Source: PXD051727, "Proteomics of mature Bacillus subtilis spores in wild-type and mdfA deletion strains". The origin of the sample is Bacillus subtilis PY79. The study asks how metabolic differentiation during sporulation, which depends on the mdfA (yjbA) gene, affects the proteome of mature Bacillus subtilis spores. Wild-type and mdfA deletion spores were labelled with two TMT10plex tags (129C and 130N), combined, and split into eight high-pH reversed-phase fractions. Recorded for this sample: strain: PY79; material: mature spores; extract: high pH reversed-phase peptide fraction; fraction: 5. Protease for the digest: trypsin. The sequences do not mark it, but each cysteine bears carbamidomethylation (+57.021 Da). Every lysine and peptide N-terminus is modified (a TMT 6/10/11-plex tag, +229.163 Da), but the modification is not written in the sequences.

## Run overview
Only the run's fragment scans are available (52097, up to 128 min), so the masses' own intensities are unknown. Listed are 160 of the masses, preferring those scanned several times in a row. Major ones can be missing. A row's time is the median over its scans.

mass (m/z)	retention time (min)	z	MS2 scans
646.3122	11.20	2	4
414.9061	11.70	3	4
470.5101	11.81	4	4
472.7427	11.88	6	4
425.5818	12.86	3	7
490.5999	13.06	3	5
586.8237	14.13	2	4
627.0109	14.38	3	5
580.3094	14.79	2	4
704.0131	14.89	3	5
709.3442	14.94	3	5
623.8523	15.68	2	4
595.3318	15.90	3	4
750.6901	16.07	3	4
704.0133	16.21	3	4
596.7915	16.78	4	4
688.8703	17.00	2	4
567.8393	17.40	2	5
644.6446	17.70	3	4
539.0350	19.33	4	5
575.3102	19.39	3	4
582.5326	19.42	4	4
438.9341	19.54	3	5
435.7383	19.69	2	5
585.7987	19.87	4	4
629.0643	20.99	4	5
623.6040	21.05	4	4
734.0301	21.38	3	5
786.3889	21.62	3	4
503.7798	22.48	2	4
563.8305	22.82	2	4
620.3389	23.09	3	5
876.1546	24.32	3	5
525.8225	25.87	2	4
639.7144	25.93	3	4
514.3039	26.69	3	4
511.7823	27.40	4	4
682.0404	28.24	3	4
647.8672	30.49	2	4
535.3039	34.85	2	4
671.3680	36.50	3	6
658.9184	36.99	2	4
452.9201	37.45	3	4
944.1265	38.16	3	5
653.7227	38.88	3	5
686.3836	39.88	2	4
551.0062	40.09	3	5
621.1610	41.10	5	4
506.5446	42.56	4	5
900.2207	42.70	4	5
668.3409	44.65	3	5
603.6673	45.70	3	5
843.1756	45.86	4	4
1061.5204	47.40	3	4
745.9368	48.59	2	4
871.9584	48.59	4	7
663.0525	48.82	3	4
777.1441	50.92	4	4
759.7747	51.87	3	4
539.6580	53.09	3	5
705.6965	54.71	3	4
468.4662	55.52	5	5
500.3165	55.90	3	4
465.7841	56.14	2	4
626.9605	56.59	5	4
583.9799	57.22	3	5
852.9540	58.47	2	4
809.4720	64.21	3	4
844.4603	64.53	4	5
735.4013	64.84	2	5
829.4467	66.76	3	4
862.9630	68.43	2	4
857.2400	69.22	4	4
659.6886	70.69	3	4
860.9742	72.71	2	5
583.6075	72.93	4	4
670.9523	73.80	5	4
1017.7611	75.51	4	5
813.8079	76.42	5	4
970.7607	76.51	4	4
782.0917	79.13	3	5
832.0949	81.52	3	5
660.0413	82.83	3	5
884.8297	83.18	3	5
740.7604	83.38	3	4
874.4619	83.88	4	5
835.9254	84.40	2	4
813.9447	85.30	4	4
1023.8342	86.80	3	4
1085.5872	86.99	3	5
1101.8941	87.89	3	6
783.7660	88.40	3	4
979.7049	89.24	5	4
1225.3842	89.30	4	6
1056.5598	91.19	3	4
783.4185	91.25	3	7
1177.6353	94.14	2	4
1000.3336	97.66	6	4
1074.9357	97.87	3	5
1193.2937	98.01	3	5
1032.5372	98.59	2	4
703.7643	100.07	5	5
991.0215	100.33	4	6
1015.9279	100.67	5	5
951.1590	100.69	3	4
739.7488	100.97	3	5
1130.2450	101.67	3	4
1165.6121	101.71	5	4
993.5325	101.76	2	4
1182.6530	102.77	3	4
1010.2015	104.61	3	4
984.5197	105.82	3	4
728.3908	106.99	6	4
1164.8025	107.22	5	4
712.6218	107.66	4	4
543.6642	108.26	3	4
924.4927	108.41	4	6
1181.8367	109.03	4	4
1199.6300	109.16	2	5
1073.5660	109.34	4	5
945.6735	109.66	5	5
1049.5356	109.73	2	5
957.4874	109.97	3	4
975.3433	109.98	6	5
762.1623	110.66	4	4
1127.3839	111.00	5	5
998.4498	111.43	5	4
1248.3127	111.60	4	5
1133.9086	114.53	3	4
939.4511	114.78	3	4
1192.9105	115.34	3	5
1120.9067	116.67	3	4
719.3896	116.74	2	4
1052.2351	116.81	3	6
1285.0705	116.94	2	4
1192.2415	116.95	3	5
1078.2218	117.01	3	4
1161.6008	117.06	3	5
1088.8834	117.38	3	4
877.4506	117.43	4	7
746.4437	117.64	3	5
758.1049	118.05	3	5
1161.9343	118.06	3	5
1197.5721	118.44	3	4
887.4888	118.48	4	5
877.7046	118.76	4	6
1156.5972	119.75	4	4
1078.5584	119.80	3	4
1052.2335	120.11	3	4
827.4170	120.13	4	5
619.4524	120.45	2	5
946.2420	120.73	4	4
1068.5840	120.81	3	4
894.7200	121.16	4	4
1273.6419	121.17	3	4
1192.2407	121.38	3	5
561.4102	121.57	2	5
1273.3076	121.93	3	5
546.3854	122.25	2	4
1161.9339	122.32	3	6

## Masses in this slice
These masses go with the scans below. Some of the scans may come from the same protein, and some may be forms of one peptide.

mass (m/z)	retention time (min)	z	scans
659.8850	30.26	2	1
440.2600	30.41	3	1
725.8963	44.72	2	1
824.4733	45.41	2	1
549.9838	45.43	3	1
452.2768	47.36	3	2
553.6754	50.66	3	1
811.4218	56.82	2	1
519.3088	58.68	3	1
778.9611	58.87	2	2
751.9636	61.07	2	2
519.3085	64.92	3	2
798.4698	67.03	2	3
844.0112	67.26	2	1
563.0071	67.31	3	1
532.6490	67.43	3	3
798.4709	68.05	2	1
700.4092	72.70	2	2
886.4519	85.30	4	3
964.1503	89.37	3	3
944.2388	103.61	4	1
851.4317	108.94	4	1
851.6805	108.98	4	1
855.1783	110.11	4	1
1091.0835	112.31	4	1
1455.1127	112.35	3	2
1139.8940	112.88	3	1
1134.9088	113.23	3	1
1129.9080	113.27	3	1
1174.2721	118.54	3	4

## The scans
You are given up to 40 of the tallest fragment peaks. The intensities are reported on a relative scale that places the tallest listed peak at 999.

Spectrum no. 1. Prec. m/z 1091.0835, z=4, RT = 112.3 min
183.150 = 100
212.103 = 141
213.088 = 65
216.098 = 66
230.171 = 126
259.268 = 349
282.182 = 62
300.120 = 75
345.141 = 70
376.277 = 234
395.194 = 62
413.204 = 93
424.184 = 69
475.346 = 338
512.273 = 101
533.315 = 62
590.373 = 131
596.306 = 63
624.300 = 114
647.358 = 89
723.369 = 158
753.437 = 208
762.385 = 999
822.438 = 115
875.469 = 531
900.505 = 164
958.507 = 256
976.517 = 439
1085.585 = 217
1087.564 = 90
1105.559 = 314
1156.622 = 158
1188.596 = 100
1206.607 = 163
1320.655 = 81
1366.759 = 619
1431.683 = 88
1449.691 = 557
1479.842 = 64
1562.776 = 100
Peak labels: 376.277 -> y1 +K; 475.346 -> y2 +V; 590.373 -> y3 +D; 753.437 -> y4 +Y; 900.505 -> y5 +F; 1085.585 -> y7 +GQ; 1156.622 -> y8 +A; 1366.759 -> y10 +PI; 1479.842 -> y11 +I; 533.315 -> b3 +TTT; 647.358 -> b4 +N; 762.385 -> b5 +D; 875.469 -> b6 +I; 976.517 -> b7 +T; 1105.559 -> b8 +E; 1206.607 -> b9 +T; 1320.655 -> b10 +N; 1449.691 -> b11 +E; 1562.776 -> b12 +I; 958.507 -> b7-H2O; 1188.596 -> b9-H2O; 1431.683 -> b11-H2O; 212.103 -> internal PN; 213.088 -> internal PD; 216.098 -> internal TN; 282.182 -> internal PIA; 300.120 -> internal PDS; 345.141 -> internal ETN; 413.204 -> internal PDSL; 424.184 -> internal PNPD; 512.273 -> internal PDSLV; 624.300 -> internal PNPDSL; 230.171 -> whole tag
Peptide matches:
#1 TTTNDITETNEIPNPDSLVVGQTIVIPIAGQFYDVK, probability 99%

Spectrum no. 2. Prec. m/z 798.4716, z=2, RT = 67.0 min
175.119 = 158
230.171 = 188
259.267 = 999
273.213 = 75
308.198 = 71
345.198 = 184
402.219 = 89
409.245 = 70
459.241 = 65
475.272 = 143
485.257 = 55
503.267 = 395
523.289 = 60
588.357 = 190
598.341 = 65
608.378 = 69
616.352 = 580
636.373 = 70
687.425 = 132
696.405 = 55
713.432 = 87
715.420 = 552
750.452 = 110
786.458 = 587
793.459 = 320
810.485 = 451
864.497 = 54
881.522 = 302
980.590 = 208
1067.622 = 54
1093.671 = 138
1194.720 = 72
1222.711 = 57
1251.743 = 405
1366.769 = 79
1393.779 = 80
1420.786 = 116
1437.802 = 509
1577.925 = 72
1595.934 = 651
Peak labels: 175.119 -> y1 +R; 713.432 -> y6; 810.485 -> y7 +P; 881.522 -> y8 +A; 980.590 -> y9 +V; 1093.671 -> y10 +L; 1194.720 -> y11 +T; 1251.743 -> y12 +G; 345.198 -> b1 +N[Deamidated]; 402.219 -> b2 +G; 503.267 -> b3 +T; 616.352 -> b4 +L; 715.420 -> b5 +V; 786.458 -> b6 +A; 696.405 -> y6-NH3; 793.459 -> y7-NH3; 864.497 -> y8-NH3; 485.257 -> b3-H2O; 598.341 -> b4-H2O; 475.272 -> a3; 588.357 -> a4; 687.425 -> a5; 1595.934 -> precursor; 308.198 -> internal PPL; 409.245 -> internal PPLT; 523.289 -> internal PPLTN; 636.373 -> internal PPLTNL; 230.171 -> whole tag
Peptide matches:
#1 N[Deamidated]GTLVAPPLTNLR, probability 99%

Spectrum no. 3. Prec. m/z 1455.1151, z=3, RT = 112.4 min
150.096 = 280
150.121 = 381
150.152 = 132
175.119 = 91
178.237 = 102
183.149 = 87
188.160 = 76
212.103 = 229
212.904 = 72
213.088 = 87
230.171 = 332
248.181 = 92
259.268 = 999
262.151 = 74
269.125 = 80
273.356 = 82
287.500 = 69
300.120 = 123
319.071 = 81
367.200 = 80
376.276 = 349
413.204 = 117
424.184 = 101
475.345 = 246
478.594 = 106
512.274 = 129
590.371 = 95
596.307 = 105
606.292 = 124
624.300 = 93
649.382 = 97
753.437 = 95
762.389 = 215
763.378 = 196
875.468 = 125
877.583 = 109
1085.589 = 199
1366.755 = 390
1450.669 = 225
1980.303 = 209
Peak labels: 376.276 -> y1 +K; 475.345 -> y2 +V; 590.371 -> y3 +D; 753.437 -> y4 +Y; 1085.589 -> y7 +GQF; 1366.755 -> y10 +PIA; 762.389 -> b5; 875.468 -> b6 +I; 1450.669 -> b11; 300.120 -> internal PDS; 413.204 -> internal PDSL; 424.184 -> internal PNPD; 512.274 -> internal PDSLV; 624.300 -> internal PNPDSL; 230.171 -> whole tag
Peptide matches:
#1 TTTNDITETN[Deamidated]EIPNPDSLVVGQTIVIPIAGQFYDVK via the M+1 peak, probability 45%
#2 TTTNDITETNEIPNPDSLVVGQTIVIPIAGQFYDVK via the M+2 peak, probability 40%
#3 another sequence or form, probability 15%

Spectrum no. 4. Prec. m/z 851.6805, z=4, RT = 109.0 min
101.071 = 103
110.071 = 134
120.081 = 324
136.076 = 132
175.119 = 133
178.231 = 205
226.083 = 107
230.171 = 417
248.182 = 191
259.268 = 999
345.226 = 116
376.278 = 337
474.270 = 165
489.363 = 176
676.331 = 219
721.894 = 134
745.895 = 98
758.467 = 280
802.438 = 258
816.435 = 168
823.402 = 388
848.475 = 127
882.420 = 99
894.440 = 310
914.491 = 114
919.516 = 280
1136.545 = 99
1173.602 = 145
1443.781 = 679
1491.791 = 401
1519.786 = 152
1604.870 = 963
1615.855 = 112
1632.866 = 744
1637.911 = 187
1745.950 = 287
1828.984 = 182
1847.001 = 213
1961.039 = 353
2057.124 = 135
Peak labels: 175.119 -> y1 +R; 345.226 -> y3 +LG; 474.270 -> y4 +E; 676.331 -> y6 +SD; 823.402 -> y7 +F; 894.440 -> y8 +A; 1136.545 -> y10 +NQ; 1173.602 -> b9-H2O; 101.071 -> immonium Q; 120.081 -> immonium F; 230.171 -> whole tag
Peptide matches:
#1 SITESQNTTLMM[Oxidation]IITNLENQAFSDELGR via the M+2 peak, probability 45%
#2 SITESQNTTLM[Oxidation]MIITNLENQAFSDELGR via the M+2 peak, probability 40%
#3 another sequence or form, probability 15%

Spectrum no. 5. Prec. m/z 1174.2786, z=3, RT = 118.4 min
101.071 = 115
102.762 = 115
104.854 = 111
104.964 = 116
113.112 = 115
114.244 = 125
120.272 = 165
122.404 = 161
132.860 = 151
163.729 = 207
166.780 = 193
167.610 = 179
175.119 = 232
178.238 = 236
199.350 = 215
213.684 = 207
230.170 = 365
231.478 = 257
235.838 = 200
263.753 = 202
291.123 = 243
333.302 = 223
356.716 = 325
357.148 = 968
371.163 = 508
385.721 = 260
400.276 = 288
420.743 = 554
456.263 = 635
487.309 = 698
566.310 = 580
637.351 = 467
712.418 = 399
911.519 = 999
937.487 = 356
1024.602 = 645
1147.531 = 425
Peak labels: 175.119 -> y1 +R; 566.310 -> y4 +PFF; 637.351 -> y5 +A; 937.487 -> y8 +TAQ; 400.276 -> b2 +AV; 487.309 -> b3 +S; 712.418 -> b5 +PQ; 911.519 -> b7 +QA; 1024.602 -> b8 +I; 101.071 -> immonium Q; 230.170 -> whole tag
Peptide matches:
#1 AVSPQQAIVIADQNNASIQYDQTAQAPFFR, probability 90%

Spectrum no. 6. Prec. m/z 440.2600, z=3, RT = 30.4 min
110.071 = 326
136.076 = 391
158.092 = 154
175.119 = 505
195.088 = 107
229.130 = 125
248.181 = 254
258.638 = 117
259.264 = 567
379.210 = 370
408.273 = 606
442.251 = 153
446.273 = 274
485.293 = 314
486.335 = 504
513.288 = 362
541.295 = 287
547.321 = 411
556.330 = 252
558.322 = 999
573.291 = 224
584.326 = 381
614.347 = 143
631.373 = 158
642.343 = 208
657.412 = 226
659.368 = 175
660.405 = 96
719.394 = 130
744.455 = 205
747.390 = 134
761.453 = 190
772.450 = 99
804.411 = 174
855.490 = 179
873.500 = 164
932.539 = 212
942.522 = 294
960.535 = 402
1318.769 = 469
Peak labels: 175.119 -> y1 +R; 446.273 -> y4 +SIA; 547.321 -> y5 +T; 660.405 -> y6 +L; 761.453 -> y7 +T; 558.322 -> b3 +RGD; 659.368 -> b4 +T; 772.450 -> b5 +L; 873.500 -> b6 +T; 960.535 -> b7 +S; 158.092 -> y1-NH3; 229.130 -> y2-NH3; 541.295 -> b3-NH3; 642.343 -> b4-NH3; 855.490 -> b6-H2O; 942.522 -> b7-H2O; 631.373 -> a4; 744.455 -> a5; 932.539 -> a7; 1318.769 -> precursor
Peptide matches:
#1 RGDTLTSIAR, probability 99%

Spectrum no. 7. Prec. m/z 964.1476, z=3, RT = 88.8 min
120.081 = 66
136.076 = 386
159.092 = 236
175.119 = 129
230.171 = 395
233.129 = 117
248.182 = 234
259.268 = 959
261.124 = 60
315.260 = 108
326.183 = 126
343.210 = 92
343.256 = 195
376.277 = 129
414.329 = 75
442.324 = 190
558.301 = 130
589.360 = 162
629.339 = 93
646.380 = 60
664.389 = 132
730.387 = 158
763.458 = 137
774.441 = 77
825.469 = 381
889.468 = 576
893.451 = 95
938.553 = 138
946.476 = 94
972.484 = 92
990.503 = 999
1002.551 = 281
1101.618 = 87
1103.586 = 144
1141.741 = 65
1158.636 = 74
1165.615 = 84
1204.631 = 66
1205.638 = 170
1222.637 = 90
Peak labels: 175.119 -> y1 +R; 343.210 -> y3 +PA; 558.301 -> y6 +GGT; 629.339 -> y7 +A; 730.387 -> y8 +T; 893.451 -> y9 +Y; 990.503 -> y10 +P; 1103.586 -> y11 +L; 1204.631 -> y12 +T; 343.256 -> b1 +I; 442.324 -> b2 +V; 589.360 -> b3 +M[Oxidation]; 646.380 -> b4 +G; 774.441 -> b5 +Q; 889.468 -> b6 +N[Deamidated]; 1002.551 -> b7 +L; 1165.615 -> b8 +Y; 1222.637 -> b9 +G; 326.183 -> y3-NH3; 972.484 -> y10-H2O; 825.469 -> b6-CH4SO; 938.553 -> b7-CH4SO; 1101.618 -> b8-CH4SO; 1158.636 -> b9-CH4SO; 315.260 -> a1; 414.329 -> a2; 233.129 -> internal PY-CO; 261.124 -> internal PY; 136.076 -> immonium Y; 159.092 -> immonium W; 230.171 -> whole tag
Peptide matches:
#1 IVM[Oxidation]GQN[Deamidated]LYGYDWTLPYTAGGTPAR, probability 98%

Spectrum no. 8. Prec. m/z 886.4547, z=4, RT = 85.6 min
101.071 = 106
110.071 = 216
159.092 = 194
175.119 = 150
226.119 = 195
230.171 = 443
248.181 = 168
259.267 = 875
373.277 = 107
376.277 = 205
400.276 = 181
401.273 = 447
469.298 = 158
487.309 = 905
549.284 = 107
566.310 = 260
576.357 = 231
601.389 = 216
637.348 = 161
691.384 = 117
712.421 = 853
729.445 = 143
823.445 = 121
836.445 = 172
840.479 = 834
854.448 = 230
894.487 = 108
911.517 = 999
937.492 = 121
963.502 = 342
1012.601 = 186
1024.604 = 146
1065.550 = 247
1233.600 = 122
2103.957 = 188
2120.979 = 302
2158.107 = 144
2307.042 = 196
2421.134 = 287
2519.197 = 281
Peak labels: 175.119 -> y1 +R; 566.310 -> y4 +PFF; 637.348 -> y5 +A; 836.445 -> y7 +AQ; 937.492 -> y8 +T; 1065.550 -> y9 +Q; 2120.979 -> y18; 2307.042 -> y20 +AD; 2519.197 -> y22 +VI; 400.276 -> b2 +AV; 487.309 -> b3 +S; 712.421 -> b5 +PQ; 840.479 -> b6 +Q; 911.517 -> b7 +A; 1024.604 -> b8 +I; 549.284 -> y4-NH3; 2103.957 -> y18-NH3; 469.298 -> b3-H2O; 894.487 -> b7-NH3; 226.119 -> internal PQ; 101.071 -> immonium Q; 230.171 -> whole tag
Peptide matches:
#1 AVSPQQAIVIADQNNASIQYDQTAQAPFFR plus a sodium ion in place of a proton (+21.982 Da), site not determined, probability 40%
#2 another sequence or form, probability 60%

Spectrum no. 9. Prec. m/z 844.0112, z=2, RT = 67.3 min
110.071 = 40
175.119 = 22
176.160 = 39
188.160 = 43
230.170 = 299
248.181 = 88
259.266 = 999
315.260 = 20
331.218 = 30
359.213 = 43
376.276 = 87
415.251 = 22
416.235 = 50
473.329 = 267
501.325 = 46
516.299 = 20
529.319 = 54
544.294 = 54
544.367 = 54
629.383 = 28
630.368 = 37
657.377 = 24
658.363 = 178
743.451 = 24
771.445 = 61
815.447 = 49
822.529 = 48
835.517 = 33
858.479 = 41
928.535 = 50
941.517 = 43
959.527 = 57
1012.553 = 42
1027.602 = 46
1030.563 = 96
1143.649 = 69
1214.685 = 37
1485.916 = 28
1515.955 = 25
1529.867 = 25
Peak labels: 376.276 -> y1 +K; 473.329 -> y2 +P; 544.367 -> y3 +A; 359.213 -> b1 +E; 416.235 -> b2 +G; 529.319 -> b3 +L; 658.363 -> b4 +E; 771.445 -> b5 +I; 858.479 -> b6 +S; 959.527 -> b7 +T; 1030.563 -> b8 +A; 1143.649 -> b9 +L; 1214.685 -> b10 +A; 941.517 -> b7-H2O; 1012.553 -> b8-H2O; 331.218 -> a1; 501.325 -> a3; 630.368 -> a4; 743.451 -> a5; 230.170 -> whole tag
Peptide matches:
#1 EGLEISTALAPK, probability 90%

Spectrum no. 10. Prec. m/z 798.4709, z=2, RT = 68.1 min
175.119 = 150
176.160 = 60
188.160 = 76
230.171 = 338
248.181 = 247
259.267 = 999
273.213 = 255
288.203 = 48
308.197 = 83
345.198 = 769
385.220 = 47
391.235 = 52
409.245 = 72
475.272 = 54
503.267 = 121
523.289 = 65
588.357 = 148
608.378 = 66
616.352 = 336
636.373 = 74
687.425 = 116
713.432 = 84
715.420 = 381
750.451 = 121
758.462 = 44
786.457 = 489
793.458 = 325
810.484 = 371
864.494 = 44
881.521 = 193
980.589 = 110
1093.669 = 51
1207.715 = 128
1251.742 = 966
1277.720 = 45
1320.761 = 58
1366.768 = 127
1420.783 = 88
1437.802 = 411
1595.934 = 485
The same precursor as scan 2. The peaks in common include scan 2's b6, y1, y6, y7, y8, y9, y10 and y12.
Peak labels: 175.119 -> y1 +R; 288.203 -> y2 +L; 713.432 -> y6; 810.484 -> y7 +P; 881.521 -> y8 +A; 980.589 -> y9 +V; 1093.669 -> y10 +L; 1251.742 -> y12 +GT; 345.198 -> b1 +N[Deamidated]; 503.267 -> b3 +GT; 616.352 -> b4 +L; 715.420 -> b5 +V; 786.457 -> b6 +A; 385.220 -> y3-NH3; 793.458 -> y7-NH3; 864.494 -> y8-NH3; 475.272 -> a3; 588.357 -> a4; 687.425 -> a5; 758.462 -> a6; 1595.934 -> precursor; 308.197 -> internal PPL; 409.245 -> internal PPLT; 523.289 -> internal PPLTN; 636.373 -> internal PPLTNL; 230.171 -> whole tag
Peptide matches:
#1 N[Deamidated]GTLVAPPLTNLR, probability 99%

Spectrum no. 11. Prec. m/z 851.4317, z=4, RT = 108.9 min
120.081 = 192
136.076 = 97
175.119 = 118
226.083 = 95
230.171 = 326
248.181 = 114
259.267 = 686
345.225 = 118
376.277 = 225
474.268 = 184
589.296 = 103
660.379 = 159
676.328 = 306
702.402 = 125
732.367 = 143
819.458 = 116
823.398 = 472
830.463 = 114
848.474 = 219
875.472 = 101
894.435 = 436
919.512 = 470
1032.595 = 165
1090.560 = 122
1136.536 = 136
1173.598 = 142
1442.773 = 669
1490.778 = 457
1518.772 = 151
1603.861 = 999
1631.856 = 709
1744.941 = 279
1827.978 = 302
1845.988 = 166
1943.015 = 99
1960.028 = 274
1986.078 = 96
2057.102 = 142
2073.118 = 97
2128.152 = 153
Peak labels: 175.119 -> y1 +R; 345.225 -> y3 +LG; 474.268 -> y4 +E; 589.296 -> y5 +D; 676.328 -> y6 +S; 823.398 -> y7 +F; 894.435 -> y8 +A; 1136.536 -> y10 +NQ; 660.379 -> b4; 875.472 -> b6 +SQ; 1090.560 -> b8 +NT; 1173.598 -> b9-H2O; 1518.772 -> b12-CH4SO; 1631.856 -> b13-CH4SO; 1744.941 -> b14-CH4SO; 1845.988 -> b15-CH4SO; 1960.028 -> b16-CH4SO; 2073.118 -> b17-CH4SO; 120.081 -> immonium F; 230.171 -> whole tag
Peptide matches:
#1 SITESQNTTLMM[Oxidation]IITNLENQAFSDELGR via the M+1 peak, probability 45%
#2 SITESQNTTLM[Oxidation]MIITNLENQAFSDELGR via the M+1 peak, probability 40%
#3 another sequence or form, probability 15%

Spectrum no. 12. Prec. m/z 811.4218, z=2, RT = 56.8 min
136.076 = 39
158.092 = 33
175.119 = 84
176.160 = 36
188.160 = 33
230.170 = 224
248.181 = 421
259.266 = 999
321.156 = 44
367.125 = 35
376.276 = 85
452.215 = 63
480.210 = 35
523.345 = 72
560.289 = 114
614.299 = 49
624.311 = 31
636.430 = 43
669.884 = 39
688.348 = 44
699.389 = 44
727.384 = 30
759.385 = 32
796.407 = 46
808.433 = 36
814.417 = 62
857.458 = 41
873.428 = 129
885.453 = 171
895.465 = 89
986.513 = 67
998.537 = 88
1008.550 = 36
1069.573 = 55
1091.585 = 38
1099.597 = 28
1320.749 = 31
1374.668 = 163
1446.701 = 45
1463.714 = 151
Peak labels: 175.119 -> y1 +R; 624.311 -> y5; 808.433 -> y7 +AI; 895.465 -> y8 +S; 1008.550 -> y9 +L; 614.299 -> b4; 727.384 -> b5 +L; 814.417 -> b6 +S; 885.453 -> b7 +A; 998.537 -> b8 +I; 1069.573 -> b9 +A; 158.092 -> y1-NH3; 321.156 -> y2-NH3; 1091.585 -> y10-H2O; 796.407 -> b6-H2O; 699.389 -> a5; 857.458 -> a7; 136.076 -> immonium Y; 230.170 -> whole tag
Peptide matches:
#1 Q[Ammonia-loss]GDTLSAIASQYR, probability 70%
#2 another sequence or form, probability 30%

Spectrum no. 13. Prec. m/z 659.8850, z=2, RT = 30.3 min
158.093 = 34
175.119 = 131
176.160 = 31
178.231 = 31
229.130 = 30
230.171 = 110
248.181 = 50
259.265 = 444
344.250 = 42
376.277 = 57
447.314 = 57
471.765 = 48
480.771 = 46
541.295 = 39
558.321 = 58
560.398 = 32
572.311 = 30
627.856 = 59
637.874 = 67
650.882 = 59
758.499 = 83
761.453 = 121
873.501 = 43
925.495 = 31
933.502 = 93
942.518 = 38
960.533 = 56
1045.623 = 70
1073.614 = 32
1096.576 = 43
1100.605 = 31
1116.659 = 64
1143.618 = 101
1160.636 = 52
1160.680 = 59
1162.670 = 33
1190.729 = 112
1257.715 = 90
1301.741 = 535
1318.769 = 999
The same neutral mass as scan 6, at another charge and at about the same time. The peaks in common include that scan's b3, b6, b7, y1 and y7.
Peak labels: 175.119 -> y1 +R; 761.453 -> y7; 933.502 -> y9 +GD; 558.321 -> b3 +RGD; 873.501 -> b6 +TLT; 960.533 -> b7 +S; 480.771 -> b7++; 1073.614 -> b8 +I; 158.093 -> y1-NH3; 229.130 -> y2-NH3; 541.295 -> b3-NH3; 942.518 -> b7-H2O; 471.765 -> b7-H2O++; 1045.623 -> a8; 650.882 -> precursor-H2O++; 1318.769 -> precursor; 230.171 -> whole tag
Peptide matches:
#1 RGDTLTSIAR, probability 99%

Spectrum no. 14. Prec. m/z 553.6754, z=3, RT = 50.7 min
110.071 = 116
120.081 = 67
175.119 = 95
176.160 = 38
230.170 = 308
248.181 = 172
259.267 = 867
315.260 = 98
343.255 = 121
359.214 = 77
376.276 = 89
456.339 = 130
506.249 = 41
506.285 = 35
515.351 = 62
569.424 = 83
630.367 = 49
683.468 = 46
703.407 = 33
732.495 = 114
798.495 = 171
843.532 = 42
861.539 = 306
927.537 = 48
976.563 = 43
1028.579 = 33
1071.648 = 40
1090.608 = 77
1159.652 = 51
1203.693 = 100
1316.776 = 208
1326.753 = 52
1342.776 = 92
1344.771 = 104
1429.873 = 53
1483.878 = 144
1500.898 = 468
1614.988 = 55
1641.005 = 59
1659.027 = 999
Peak labels: 175.119 -> y1 +R; 732.495 -> y4 +TVK; 861.539 -> y5 +E; 976.563 -> y6 +D; 1090.608 -> y7 +N; 1203.693 -> y8 +L; 1316.776 -> y9 +L; 343.255 -> b1 +I; 456.339 -> b2 +L; 569.424 -> b3 +L; 683.468 -> b4 +N; 798.495 -> b5 +D; 927.537 -> b6 +E; 1028.579 -> b7 +T; 515.351 -> y2-NH3; 843.532 -> y5-H2O; 315.260 -> a1; 1659.027 -> precursor; 230.170 -> whole tag
Peptide matches:
#1 ILLNDETVKR, probability 90%

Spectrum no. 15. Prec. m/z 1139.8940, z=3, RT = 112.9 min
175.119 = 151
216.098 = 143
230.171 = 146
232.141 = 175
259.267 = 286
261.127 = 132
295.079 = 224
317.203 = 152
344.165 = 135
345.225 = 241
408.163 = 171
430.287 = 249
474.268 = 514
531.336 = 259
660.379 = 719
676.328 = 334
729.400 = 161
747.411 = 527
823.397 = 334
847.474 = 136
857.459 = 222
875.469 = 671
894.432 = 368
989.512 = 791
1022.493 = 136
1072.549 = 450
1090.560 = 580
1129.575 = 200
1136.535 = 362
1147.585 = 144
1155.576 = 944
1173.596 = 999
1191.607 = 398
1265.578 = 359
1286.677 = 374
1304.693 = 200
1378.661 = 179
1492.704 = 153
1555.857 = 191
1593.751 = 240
Peak labels: 175.119 -> y1 +R; 232.141 -> y2 +G; 345.225 -> y3 +L; 474.268 -> y4 +E; 676.328 -> y6 +SD; 823.397 -> y7 +F; 894.432 -> y8 +A; 1022.493 -> y9 +Q; 1136.535 -> y10 +N; 1265.578 -> y11 +E; 1378.661 -> y12 +L; 1492.704 -> y13 +N; 1593.751 -> y14 +T; 317.203 -> b1 +S; 430.287 -> b2 +I; 531.336 -> b3 +T; 660.379 -> b4 +E; 747.411 -> b5 +S; 875.469 -> b6 +Q; 989.512 -> b7 +N; 1090.560 -> b8 +T; 1191.607 -> b9 +T; 1304.693 -> b10 +L; 729.400 -> b5-H2O; 857.459 -> b6-H2O; 1072.549 -> b8-H2O; 1173.596 -> b9-H2O; 1286.677 -> b10-H2O; 847.474 -> a6; 216.098 -> internal SQ; 261.127 -> internal LM[Oxidation]; 295.079 -> internal M[Oxidation]M[Oxidation]; 408.163 -> internal LM[Oxidation]M[Oxidation]; 230.171 -> whole tag
Peptide matches:
#1 SITESQNTTLM[Oxidation]M[Oxidation]IITNLENQAFSDELGR, probability 99%

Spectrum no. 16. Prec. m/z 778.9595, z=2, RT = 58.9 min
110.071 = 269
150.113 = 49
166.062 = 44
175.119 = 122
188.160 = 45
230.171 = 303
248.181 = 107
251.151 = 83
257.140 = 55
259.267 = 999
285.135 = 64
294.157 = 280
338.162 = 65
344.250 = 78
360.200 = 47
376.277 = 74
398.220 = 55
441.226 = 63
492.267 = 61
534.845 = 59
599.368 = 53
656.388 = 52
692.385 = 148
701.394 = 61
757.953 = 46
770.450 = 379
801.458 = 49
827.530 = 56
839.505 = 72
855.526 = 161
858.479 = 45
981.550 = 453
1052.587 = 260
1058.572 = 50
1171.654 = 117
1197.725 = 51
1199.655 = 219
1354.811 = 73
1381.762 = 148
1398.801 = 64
Peak labels: 175.119 -> y1 +R; 360.200 -> y3 +NA; 701.394 -> y6 +IVE; 855.526 -> b5; 827.530 -> a5; 230.171 -> whole tag
Peptide matches:
#1 RLLNEIVENAR via the M+1 peak, probability 50%
#2 another sequence or form, probability 50%

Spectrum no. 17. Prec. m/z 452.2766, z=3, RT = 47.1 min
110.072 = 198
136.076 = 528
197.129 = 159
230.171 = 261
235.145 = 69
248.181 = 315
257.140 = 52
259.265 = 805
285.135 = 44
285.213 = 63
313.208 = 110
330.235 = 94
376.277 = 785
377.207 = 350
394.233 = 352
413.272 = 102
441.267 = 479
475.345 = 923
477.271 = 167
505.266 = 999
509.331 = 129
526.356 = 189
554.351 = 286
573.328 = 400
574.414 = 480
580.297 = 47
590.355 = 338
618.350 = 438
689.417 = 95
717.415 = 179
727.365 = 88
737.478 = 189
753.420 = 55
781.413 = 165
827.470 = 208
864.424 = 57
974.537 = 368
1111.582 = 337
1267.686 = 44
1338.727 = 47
Peak labels: 376.277 -> y1 +K; 475.345 -> y2 +V; 574.414 -> y3 +V; 737.478 -> y4 +Y; 377.207 -> b1 +M[Oxidation]; 505.266 -> b2 +Q; 618.350 -> b3 +I; 781.413 -> b4 +Y; 441.267 -> b2-CH4SO; 554.351 -> b3-CH4SO; 717.415 -> b4-CH4SO; 477.271 -> a2; 590.355 -> a3; 753.420 -> a4; 136.076 -> immonium Y; 230.171 -> whole tag
Peptide matches:
#1 M[Oxidation]QIYVVK, probability 99%

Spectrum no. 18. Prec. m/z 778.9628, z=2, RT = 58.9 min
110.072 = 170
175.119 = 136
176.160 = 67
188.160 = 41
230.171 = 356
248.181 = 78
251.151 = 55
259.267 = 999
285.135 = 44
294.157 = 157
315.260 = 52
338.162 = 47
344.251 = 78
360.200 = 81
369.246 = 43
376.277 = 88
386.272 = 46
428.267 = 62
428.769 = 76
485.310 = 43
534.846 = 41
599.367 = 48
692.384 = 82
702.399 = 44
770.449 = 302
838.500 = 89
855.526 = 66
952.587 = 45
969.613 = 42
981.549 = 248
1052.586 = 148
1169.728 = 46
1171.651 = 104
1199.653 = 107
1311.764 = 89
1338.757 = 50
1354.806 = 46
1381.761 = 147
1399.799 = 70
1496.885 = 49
Peak labels: 175.119 -> y1 +R; 360.200 -> y3 +NA; 386.272 -> b1 +R; 855.526 -> b5; 428.267 -> b5++; 838.500 -> b5-NH3; 230.171 -> whole tag; 428.769 -> b5++ iso1
Peptide matches:
#1 RLLNEIVENAR via the M+1 peak, probability 75%
#2 another sequence or form, probability 25%

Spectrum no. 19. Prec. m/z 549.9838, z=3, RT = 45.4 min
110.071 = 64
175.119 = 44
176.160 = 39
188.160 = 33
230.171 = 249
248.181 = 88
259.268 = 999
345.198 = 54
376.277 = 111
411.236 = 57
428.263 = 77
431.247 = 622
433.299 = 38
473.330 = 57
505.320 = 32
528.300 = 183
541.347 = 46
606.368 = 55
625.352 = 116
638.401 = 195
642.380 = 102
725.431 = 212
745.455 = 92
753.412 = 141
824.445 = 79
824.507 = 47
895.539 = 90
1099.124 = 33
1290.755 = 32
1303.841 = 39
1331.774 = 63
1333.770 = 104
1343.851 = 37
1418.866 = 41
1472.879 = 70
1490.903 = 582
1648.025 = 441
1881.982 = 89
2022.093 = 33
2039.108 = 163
Peak labels: 175.119 -> y1 +R; 428.263 -> y4 +GPV; 541.347 -> y5 +I; 638.401 -> y6 +P; 725.431 -> y7 +S; 824.507 -> y8 +V; 895.539 -> y9 +A; 431.247 -> b3 +SGG; 528.300 -> b4 +P; 625.352 -> b5 +P; 753.412 -> b6 +Q; 824.445 -> b7 +A; 411.236 -> y4-NH3; 230.171 -> whole tag
Peptide matches:
#1 SGGPPQAVSPIGPVR, probability 99%

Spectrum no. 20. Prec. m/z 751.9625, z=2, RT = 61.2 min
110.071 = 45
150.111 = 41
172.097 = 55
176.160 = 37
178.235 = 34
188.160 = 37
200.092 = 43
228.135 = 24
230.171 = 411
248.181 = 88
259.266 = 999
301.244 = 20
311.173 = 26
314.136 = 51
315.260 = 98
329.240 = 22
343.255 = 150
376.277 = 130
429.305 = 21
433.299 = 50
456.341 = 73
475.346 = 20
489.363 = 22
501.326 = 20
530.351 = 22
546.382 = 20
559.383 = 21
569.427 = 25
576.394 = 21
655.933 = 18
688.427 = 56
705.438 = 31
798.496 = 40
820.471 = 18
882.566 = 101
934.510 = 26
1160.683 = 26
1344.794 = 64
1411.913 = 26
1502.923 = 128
Against scan 14, the neutral mass is about 156.09 Da lighter. The peaks in common include that scan's b1, b2, b3 and b5. Moved by the same mass: that scan's y4 to 576.394 (y3 here), y5 to 705.438 (y4 here), y6 to 820.471 (y5 here), y7 to 934.510 (y6 here), y9 to 1160.683 (y8 here).
Peak labels: 376.277 -> y1 +K; 475.346 -> y2 +V; 576.394 -> y3 +T; 705.438 -> y4 +E; 820.471 -> y5 +D; 934.510 -> y6 +N; 1160.683 -> y8 +LL; 343.255 -> b1 +I; 456.341 -> b2 +L; 569.427 -> b3 +L; 798.496 -> b5 +ND; 315.260 -> a1; 1502.923 -> precursor; 230.171 -> whole tag
Peptide matches:
#1 ILLNDETVK, probability 99%

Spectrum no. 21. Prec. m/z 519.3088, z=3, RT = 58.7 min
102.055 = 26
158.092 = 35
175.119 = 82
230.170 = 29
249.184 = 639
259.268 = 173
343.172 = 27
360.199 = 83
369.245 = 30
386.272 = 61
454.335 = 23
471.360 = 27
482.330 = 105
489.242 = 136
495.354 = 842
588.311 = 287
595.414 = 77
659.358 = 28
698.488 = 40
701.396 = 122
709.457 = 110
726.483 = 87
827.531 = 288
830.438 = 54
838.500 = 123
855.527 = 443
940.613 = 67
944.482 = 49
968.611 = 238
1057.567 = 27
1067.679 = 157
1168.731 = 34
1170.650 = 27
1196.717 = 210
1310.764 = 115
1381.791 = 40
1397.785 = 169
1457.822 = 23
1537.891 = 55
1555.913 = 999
Peak labels: 175.119 -> y1 +R; 360.199 -> y3 +NA; 489.242 -> y4 +E; 588.311 -> y5 +V; 701.396 -> y6 +I; 830.438 -> y7 +E; 944.482 -> y8 +N; 1057.567 -> y9 +L; 1170.650 -> y10 +L; 386.272 -> b1 +R; 726.483 -> b4 +LLN; 855.527 -> b5 +E; 968.611 -> b6 +I; 1067.679 -> b7 +V; 1196.717 -> b8 +E; 1310.764 -> b9 +N; 1381.791 -> b10 +A; 158.092 -> y1-NH3; 343.172 -> y3-NH3; 482.330 -> b2-NH3; 595.414 -> b3-NH3; 709.457 -> b4-NH3; 838.500 -> b5-NH3; 471.360 -> a2; 698.488 -> a4; 827.531 -> a5; 940.613 -> a6; 1168.731 -> a8; 1555.913 -> precursor; 102.055 -> immonium E; 230.170 -> whole tag
Peptide matches:
#1 RLLNEIVENAR, probability 99%

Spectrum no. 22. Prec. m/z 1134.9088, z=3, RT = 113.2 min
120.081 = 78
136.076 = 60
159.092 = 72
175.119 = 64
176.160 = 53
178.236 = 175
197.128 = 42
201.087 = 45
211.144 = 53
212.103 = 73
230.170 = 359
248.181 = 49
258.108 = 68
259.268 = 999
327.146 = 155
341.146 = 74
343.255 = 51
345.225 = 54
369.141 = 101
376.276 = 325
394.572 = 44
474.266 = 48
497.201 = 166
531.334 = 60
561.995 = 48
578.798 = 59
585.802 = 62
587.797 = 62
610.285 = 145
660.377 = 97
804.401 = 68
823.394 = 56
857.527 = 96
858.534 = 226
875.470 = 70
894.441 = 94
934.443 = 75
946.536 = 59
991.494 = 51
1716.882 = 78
Peak labels: 175.119 -> y1 +R; 345.225 -> y3 +LG; 474.266 -> y4 +E; 823.394 -> y7 +FSD; 531.334 -> b3 +SIT; 660.377 -> b4 +E; 875.470 -> b6 +SQ; 120.081 -> immonium F; 230.170 -> whole tag
Peptide matches:
#1 SITESQNTTLM[Oxidation]MIITNLENQAFSDELGR via the M+1 peak, probability 40%
#2 SITESQNTTLMM[Oxidation]IITNLENQAFSDELGR via the M+1 peak, probability 40%
#3 another sequence or form, probability 20%

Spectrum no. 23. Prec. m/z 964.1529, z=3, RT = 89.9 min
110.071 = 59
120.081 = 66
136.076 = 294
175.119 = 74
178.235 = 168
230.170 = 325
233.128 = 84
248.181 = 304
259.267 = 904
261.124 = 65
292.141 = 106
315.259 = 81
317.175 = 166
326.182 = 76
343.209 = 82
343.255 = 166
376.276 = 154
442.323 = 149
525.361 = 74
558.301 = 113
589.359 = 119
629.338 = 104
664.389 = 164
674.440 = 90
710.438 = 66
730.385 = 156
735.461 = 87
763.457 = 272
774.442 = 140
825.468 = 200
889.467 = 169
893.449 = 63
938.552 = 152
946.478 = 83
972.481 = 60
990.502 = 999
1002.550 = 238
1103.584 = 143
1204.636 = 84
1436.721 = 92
The same precursor as scan 7. Recurring here: that scan's y3, y6, y7, y8, y9, y10, y11 and y12.
Peak labels: 175.119 -> y1 +R; 343.209 -> y3 +PA; 558.301 -> y6 +GGT; 629.338 -> y7 +A; 730.385 -> y8 +T; 893.449 -> y9 +Y; 990.502 -> y10 +P; 1103.584 -> y11 +L; 1204.636 -> y12 +T; 343.255 -> b1 +I; 442.323 -> b2 +V; 589.359 -> b3 +M[Oxidation]; 774.442 -> b5 +GQ; 889.467 -> b6 +N[Deamidated]; 1002.550 -> b7 +L; 326.182 -> y3-NH3; 525.361 -> b3-CH4SO; 710.438 -> b5-CH4SO; 825.468 -> b6-CH4SO; 938.552 -> b7-CH4SO; 1436.721 -> b11-CH4SO; 315.259 -> a1; 233.128 -> internal PY-CO; 261.124 -> internal PY; 136.076 -> immonium Y; 230.170 -> whole tag
Peptide matches:
#1 IVM[Oxidation]GQN[Deamidated]LYGYDWTLPYTAGGTPAR, probability 98%

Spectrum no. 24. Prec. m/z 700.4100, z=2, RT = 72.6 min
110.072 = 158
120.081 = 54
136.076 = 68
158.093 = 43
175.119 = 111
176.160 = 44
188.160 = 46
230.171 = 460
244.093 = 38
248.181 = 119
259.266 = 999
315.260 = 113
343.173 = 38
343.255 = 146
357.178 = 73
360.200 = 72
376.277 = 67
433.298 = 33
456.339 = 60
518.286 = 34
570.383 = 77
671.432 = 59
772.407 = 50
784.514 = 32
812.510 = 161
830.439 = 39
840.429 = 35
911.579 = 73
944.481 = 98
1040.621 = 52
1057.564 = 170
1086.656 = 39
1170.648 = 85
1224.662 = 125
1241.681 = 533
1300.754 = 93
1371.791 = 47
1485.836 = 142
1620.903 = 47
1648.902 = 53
Against scan 21, this peptide measures about 156.10 Da lighter. Shared peaks include that scan's y1, y3, y7, y8 and y9. Moved by the same mass: scan 21's b4 to 570.383 (b3 here), b6 to 812.510 (b5 here), b7 to 911.579 (b6 here), b8 to 1040.621 (b7 here).
Peak labels: 175.119 -> y1 +R; 360.200 -> y3 +NA; 830.439 -> y7; 944.481 -> y8 +N; 1057.564 -> y9 +L; 343.255 -> b1 +L; 456.339 -> b2 +L; 570.383 -> b3 +N; 812.510 -> b5 +EI; 911.579 -> b6 +V; 1040.621 -> b7 +E; 158.093 -> y1-NH3; 343.173 -> y3-NH3; 315.260 -> a1; 784.514 -> a5; 357.178 -> internal LNE; 230.171 -> whole tag
Peptide matches:
#1 LLNEIVENAR, probability 99%

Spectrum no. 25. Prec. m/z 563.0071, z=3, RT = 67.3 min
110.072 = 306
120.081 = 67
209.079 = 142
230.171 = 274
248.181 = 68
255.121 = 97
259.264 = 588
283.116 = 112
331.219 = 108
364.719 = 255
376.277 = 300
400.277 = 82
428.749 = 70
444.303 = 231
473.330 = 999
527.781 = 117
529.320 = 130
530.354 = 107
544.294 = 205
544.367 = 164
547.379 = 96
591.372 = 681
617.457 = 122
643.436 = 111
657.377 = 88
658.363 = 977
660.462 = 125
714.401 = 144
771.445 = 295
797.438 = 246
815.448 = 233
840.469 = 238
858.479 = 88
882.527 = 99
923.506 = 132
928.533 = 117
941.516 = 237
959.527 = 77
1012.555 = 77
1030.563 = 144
The same neutral mass as scan 9, in a different charge state and at about the same time. Recurring here: that scan's b4, b5, b6, b7, b8, y1, y2 and y3.
Peak labels: 376.277 -> y1 +K; 473.330 -> y2 +P; 544.367 -> y3 +A; 529.320 -> b3 +EGL; 658.363 -> b4 +E; 771.445 -> b5 +I; 858.479 -> b6 +S; 959.527 -> b7 +T; 1030.563 -> b8 +A; 840.469 -> b6-H2O; 941.516 -> b7-H2O; 1012.555 -> b8-H2O; 331.219 -> a1; 230.171 -> whole tag
Peptide matches:
#1 EGLEISTALAPK, probability 99%

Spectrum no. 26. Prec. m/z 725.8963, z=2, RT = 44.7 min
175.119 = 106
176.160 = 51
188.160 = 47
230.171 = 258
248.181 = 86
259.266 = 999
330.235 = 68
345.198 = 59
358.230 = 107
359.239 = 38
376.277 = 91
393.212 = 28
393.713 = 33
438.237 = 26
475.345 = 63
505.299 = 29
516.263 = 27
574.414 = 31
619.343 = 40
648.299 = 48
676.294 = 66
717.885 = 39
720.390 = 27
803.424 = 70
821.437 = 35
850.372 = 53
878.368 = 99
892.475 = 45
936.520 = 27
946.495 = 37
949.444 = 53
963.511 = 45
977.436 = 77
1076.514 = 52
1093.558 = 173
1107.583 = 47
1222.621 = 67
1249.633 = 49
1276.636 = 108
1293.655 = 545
Peak labels: 175.119 -> y1 +R; 359.239 -> y3 +LA; 946.495 -> y9; 1093.558 -> y10 +F; 358.230 -> b1 +Q; 505.299 -> b2 +F; 619.343 -> b3 +N; 720.390 -> b4 +T; 821.437 -> b5 +T; 892.475 -> b6 +A; 963.511 -> b7 +A; 803.424 -> b5-H2O; 330.235 -> a1; 230.171 -> whole tag
Peptide matches:
#1 QFNTTAAELAR, probability 99%

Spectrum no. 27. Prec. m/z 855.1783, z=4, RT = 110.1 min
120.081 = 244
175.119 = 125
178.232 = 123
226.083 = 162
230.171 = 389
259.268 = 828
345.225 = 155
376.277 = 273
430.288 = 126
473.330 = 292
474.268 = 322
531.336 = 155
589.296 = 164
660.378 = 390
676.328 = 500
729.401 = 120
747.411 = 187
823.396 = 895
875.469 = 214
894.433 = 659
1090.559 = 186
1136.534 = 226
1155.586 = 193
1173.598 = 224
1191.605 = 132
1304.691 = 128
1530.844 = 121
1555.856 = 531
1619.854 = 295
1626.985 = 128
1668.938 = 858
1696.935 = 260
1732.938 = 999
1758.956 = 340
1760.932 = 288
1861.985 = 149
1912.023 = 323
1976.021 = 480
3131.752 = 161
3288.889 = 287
The same neutral mass as scan 15, at another charge, but 3 min earlier. Recurring here: scan 15's b10, y1, y3, y4, y6, y7, y8 and y10.
Peak labels: 175.119 -> y1 +R; 345.225 -> y3 +LG; 474.268 -> y4 +E; 589.296 -> y5 +D; 676.328 -> y6 +S; 823.396 -> y7 +F; 894.433 -> y8 +A; 1136.534 -> y10 +NQ; 430.288 -> b2 +SI; 531.336 -> b3 +T; 660.378 -> b4 +E; 747.411 -> b5 +S; 875.469 -> b6 +Q; 1090.559 -> b8 +NT; 1191.605 -> b9 +T; 1304.691 -> b10 +L; 729.401 -> b5-H2O; 1173.598 -> b9-H2O; 1760.932 -> b14-CH4SO; 1861.985 -> b15-CH4SO; 1976.021 -> b16-CH4SO; 120.081 -> immonium F; 230.171 -> whole tag
Peptide matches:
#1 SITESQNTTLM[Oxidation]M[Oxidation]IITNLENQAFSDELGR, probability 90%

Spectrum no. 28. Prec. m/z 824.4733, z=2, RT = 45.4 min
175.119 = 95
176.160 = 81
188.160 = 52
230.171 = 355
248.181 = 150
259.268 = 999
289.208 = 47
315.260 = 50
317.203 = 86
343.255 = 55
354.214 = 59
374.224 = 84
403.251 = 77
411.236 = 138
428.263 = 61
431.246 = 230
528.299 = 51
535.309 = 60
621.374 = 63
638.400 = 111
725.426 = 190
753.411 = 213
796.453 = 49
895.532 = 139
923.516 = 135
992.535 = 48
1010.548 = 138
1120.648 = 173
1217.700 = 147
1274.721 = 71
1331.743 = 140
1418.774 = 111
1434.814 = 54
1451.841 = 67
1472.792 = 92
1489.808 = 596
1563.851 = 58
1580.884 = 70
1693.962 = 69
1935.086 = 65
The same neutral mass as scan 19, at another charge and at about the same time. Recurring here: that scan's b3, b4, b6, y1, y4, y6, y7 and y9.
Peak labels: 175.119 -> y1 +R; 428.263 -> y4 +GPV; 638.400 -> y6 +PI; 725.426 -> y7 +S; 895.532 -> y9 +AV; 1120.648 -> y11 +PQ; 1217.700 -> y12 +P; 1274.721 -> y13 +G; 1331.743 -> y14 +G; 317.203 -> b1 +S; 374.224 -> b2 +G; 431.246 -> b3 +G; 528.299 -> b4 +P; 753.411 -> b6 +PQ; 923.516 -> b8 +AV; 1010.548 -> b9 +S; 354.214 -> y3-NH3; 411.236 -> y4-NH3; 621.374 -> y6-NH3; 992.535 -> b9-H2O; 289.208 -> a1; 403.251 -> a3; 230.171 -> whole tag
Peptide matches:
#1 SGGPPQAVSPIGPVR, probability 99%

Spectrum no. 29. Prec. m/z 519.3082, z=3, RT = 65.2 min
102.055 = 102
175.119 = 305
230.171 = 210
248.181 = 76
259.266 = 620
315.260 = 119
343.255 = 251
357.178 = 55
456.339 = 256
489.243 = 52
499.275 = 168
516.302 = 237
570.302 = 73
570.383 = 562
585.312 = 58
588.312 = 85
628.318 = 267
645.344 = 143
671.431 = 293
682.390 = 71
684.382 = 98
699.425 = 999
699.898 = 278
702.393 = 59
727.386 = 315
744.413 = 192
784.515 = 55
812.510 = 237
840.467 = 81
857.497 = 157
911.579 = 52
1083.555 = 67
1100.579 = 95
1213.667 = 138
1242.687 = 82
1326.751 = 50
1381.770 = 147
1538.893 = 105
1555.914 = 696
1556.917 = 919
Against scan 24, the neutral mass is about 156.10 Da heavier. The peaks in common include that scan's b1, b2, b3, b5, b6 and y1. Shifted by that mass: scan 24's y3 to 516.302 (y4 here), y8 to 1100.579 (y9 here), y9 to 1213.667 (y10 here).
Peak labels: 175.119 -> y1 +R; 516.302 -> y4 +NAR; 645.344 -> y5 +E; 744.413 -> y6 +V; 857.497 -> y7 +I; 1100.579 -> y9 +NE; 1213.667 -> y10 +L; 343.255 -> b1 +L; 456.339 -> b2 +L; 570.383 -> b3 +N; 699.425 -> b4 +E; 812.510 -> b5 +I; 911.579 -> b6 +V; 499.275 -> y4-NH3; 628.318 -> y5-NH3; 727.386 -> y6-NH3; 840.467 -> y7-NH3; 1083.555 -> y9-NH3; 315.260 -> a1; 671.431 -> a4; 784.515 -> a5; 1555.914 -> precursor; 357.178 -> internal LNE; 102.055 -> immonium E; 230.171 -> whole tag; 1556.917 -> precursor iso1
Peptide matches:
#1 LLNEIVENARR, probability 99%

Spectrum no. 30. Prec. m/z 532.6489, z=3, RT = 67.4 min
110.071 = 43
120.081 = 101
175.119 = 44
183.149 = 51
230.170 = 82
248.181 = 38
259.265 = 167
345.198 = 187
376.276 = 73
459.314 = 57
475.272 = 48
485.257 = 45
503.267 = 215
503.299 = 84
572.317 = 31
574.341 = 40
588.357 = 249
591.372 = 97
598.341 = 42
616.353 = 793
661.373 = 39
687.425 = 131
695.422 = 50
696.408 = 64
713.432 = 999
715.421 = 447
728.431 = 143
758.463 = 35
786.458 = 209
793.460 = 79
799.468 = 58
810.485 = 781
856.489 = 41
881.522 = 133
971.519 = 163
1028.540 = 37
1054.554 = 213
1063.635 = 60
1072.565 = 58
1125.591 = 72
The same neutral mass as scan 10, in a different charge state. Recurring here: that scan's b3, b4, b5, b6, y1, y6, y7 and y8.
Peak labels: 175.119 -> y1 +R; 503.299 -> y4 +TNL; 713.432 -> y6 +PL; 810.485 -> y7 +P; 881.522 -> y8 +A; 345.198 -> b1 +N[Deamidated]; 503.267 -> b3 +GT; 616.353 -> b4 +L; 715.421 -> b5 +V; 786.458 -> b6 +A; 695.422 -> y6-H2O; 696.408 -> y6-NH3; 793.460 -> y7-NH3; 485.257 -> b3-H2O; 598.341 -> b4-H2O; 475.272 -> a3; 588.357 -> a4; 687.425 -> a5; 758.463 -> a6; 230.170 -> whole tag
Peptide matches:
#1 N[Deamidated]GTLVAPPLTNLR, probability 99%

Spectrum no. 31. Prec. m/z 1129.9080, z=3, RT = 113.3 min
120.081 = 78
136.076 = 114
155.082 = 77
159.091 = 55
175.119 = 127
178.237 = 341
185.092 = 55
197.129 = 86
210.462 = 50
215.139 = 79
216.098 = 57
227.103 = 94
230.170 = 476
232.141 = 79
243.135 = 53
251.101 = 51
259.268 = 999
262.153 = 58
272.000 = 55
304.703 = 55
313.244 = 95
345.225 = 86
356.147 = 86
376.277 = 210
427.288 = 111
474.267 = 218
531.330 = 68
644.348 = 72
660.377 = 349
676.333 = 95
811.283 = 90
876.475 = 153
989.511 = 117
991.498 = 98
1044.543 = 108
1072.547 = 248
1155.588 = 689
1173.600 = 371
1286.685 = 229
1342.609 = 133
Peak labels: 175.119 -> y1 +R; 232.141 -> y2 +G; 345.225 -> y3 +L; 474.267 -> y4 +E; 676.333 -> y6 +SD; 531.330 -> b3 +SIT; 660.377 -> b4 +E; 989.511 -> b7 +SQN; 1072.547 -> b8-H2O; 1173.600 -> b9-H2O; 1286.685 -> b10-H2O; 120.081 -> immonium F; 230.170 -> whole tag
Peptide matches:
#1 SITESQNTTLMMIITNLENQAFSDELGR via the M+2 peak, probability 85%
#2 another sequence or form, probability 15%

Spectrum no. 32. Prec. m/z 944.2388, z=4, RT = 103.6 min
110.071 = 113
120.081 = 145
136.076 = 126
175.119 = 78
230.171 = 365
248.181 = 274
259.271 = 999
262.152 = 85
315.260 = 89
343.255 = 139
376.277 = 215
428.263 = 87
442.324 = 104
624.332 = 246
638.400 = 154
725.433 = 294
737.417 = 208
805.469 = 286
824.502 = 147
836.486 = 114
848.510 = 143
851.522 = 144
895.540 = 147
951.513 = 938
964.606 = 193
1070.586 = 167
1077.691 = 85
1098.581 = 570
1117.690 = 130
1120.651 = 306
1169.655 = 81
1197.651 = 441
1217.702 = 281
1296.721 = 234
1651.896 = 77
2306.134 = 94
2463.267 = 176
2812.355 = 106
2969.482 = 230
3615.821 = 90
Compared with scan 28, the neutral mass is about 2125.99 Da heavier. The peaks in common include that scan's y1, y4, y6, y7, y9, y11 and y12.
Peak labels: 175.119 -> y1 +R; 428.263 -> y4 +GPV; 638.400 -> y6 +PI; 725.433 -> y7 +S; 824.502 -> y8 +V; 895.540 -> y9 +A; 1120.651 -> y11 +PQ; 1217.702 -> y12 +P; 624.332 -> b4; 737.417 -> b5 +I; 836.486 -> b6 +V; 951.513 -> b7 +D; 1098.581 -> b8 +F; 1197.651 -> b9 +V; 1296.721 -> b10 +V; 1070.586 -> a8; 1169.655 -> a9; 110.071 -> immonium H; 120.081 -> immonium F; 136.076 -> immonium Y; 230.171 -> whole tag
Peptide matches:
#1 AHGEIVDFVVLM[Oxidation]TYEWGYSGGPPQAVSPIGPVR, probability 90%

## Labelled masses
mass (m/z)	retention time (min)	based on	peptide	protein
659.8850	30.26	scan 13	RGDTLTSIAR	sleL
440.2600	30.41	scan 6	RGDTLTSIAR	sleL
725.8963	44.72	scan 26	QFNTTAAELAR	sleL
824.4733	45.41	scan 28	SGGPPQAVSPIGPVR	sleL
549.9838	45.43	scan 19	SGGPPQAVSPIGPVR	sleL
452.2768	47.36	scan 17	M[Oxidation]QIYVVK	sleL
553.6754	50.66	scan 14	ILLNDETVKR	sleL
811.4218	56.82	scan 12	Q[Ammonia-loss]GDTLSAIASQYR (uncertain)	sleL, if the peptide is right
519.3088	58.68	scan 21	RLLNEIVENAR	sleL
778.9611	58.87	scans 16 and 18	RLLNEIVENAR via the M+1 peak (uncertain)	sleL, if the peptide is right
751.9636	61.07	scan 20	ILLNDETVK	sleL
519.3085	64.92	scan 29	LLNEIVENARR	sleL
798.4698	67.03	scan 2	N[Deamidated]GTLVAPPLTNLR	sleL
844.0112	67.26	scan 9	EGLEISTALAPK	sleL
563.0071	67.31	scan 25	EGLEISTALAPK	sleL
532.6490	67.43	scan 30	N[Deamidated]GTLVAPPLTNLR	sleL
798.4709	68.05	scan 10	N[Deamidated]GTLVAPPLTNLR	sleL
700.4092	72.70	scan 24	LLNEIVENAR	sleL
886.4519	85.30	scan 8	AVSPQQAIVIADQNNASIQYDQTAQAPFFR plus a sodium ion in place of a proton (+21.982 Da), site not determined (only a guess)	sleL, if the peptide is right
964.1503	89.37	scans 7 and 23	IVM[Oxidation]GQN[Deamidated]LYGYDWTLPYTAGGTPAR	sleL
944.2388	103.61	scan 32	AHGEIVDFVVLM[Oxidation]TYEWGYSGGPPQAVSPIGPVR	sleL
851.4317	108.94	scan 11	SITESQNTTLMM[Oxidation]IITNLENQAFSDELGR via the M+1 peak (site uncertain)	sleL
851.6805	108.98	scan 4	SITESQNTTLMM[Oxidation]IITNLENQAFSDELGR via the M+2 peak (site uncertain)	sleL
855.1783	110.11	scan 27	SITESQNTTLM[Oxidation]M[Oxidation]IITNLENQAFSDELGR	sleL
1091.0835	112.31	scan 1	TTTNDITETNEIPNPDSLVVGQTIVIPIAGQFYDVK	sleL
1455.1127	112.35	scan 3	TTTNDITETN[Deamidated]EIPNPDSLVVGQTIVIPIAGQFYDVK via the M+1 peak (uncertain)	sleL
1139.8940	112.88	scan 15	SITESQNTTLM[Oxidation]M[Oxidation]IITNLENQAFSDELGR	sleL
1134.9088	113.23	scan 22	SITESQNTTLM[Oxidation]MIITNLENQAFSDELGR via the M+1 peak (only a guess)	sleL, if the peptide is right
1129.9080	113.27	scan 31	SITESQNTTLMMIITNLENQAFSDELGR via the M+2 peak	sleL
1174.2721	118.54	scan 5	AVSPQQAIVIADQNNASIQYDQTAQAPFFR	sleL

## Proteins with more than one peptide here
- Scans 1, 2, 3, 4, 5, 6, 7, 9, 10, 11, 13, 14, 15, 17, 19, 20, 21, 23, 24, 25, 26, 27, 28, 29, 30, 31 and 32: 16 peptides of Cortical fragment-lytic enzyme (sleL, P37531). These scans cover residues 1-7, 21-77, 144-206, 241-252, 269-301 and 316-369 of its 431 residues. Scans 8, 12, 16, 18 and 22 may belong here too.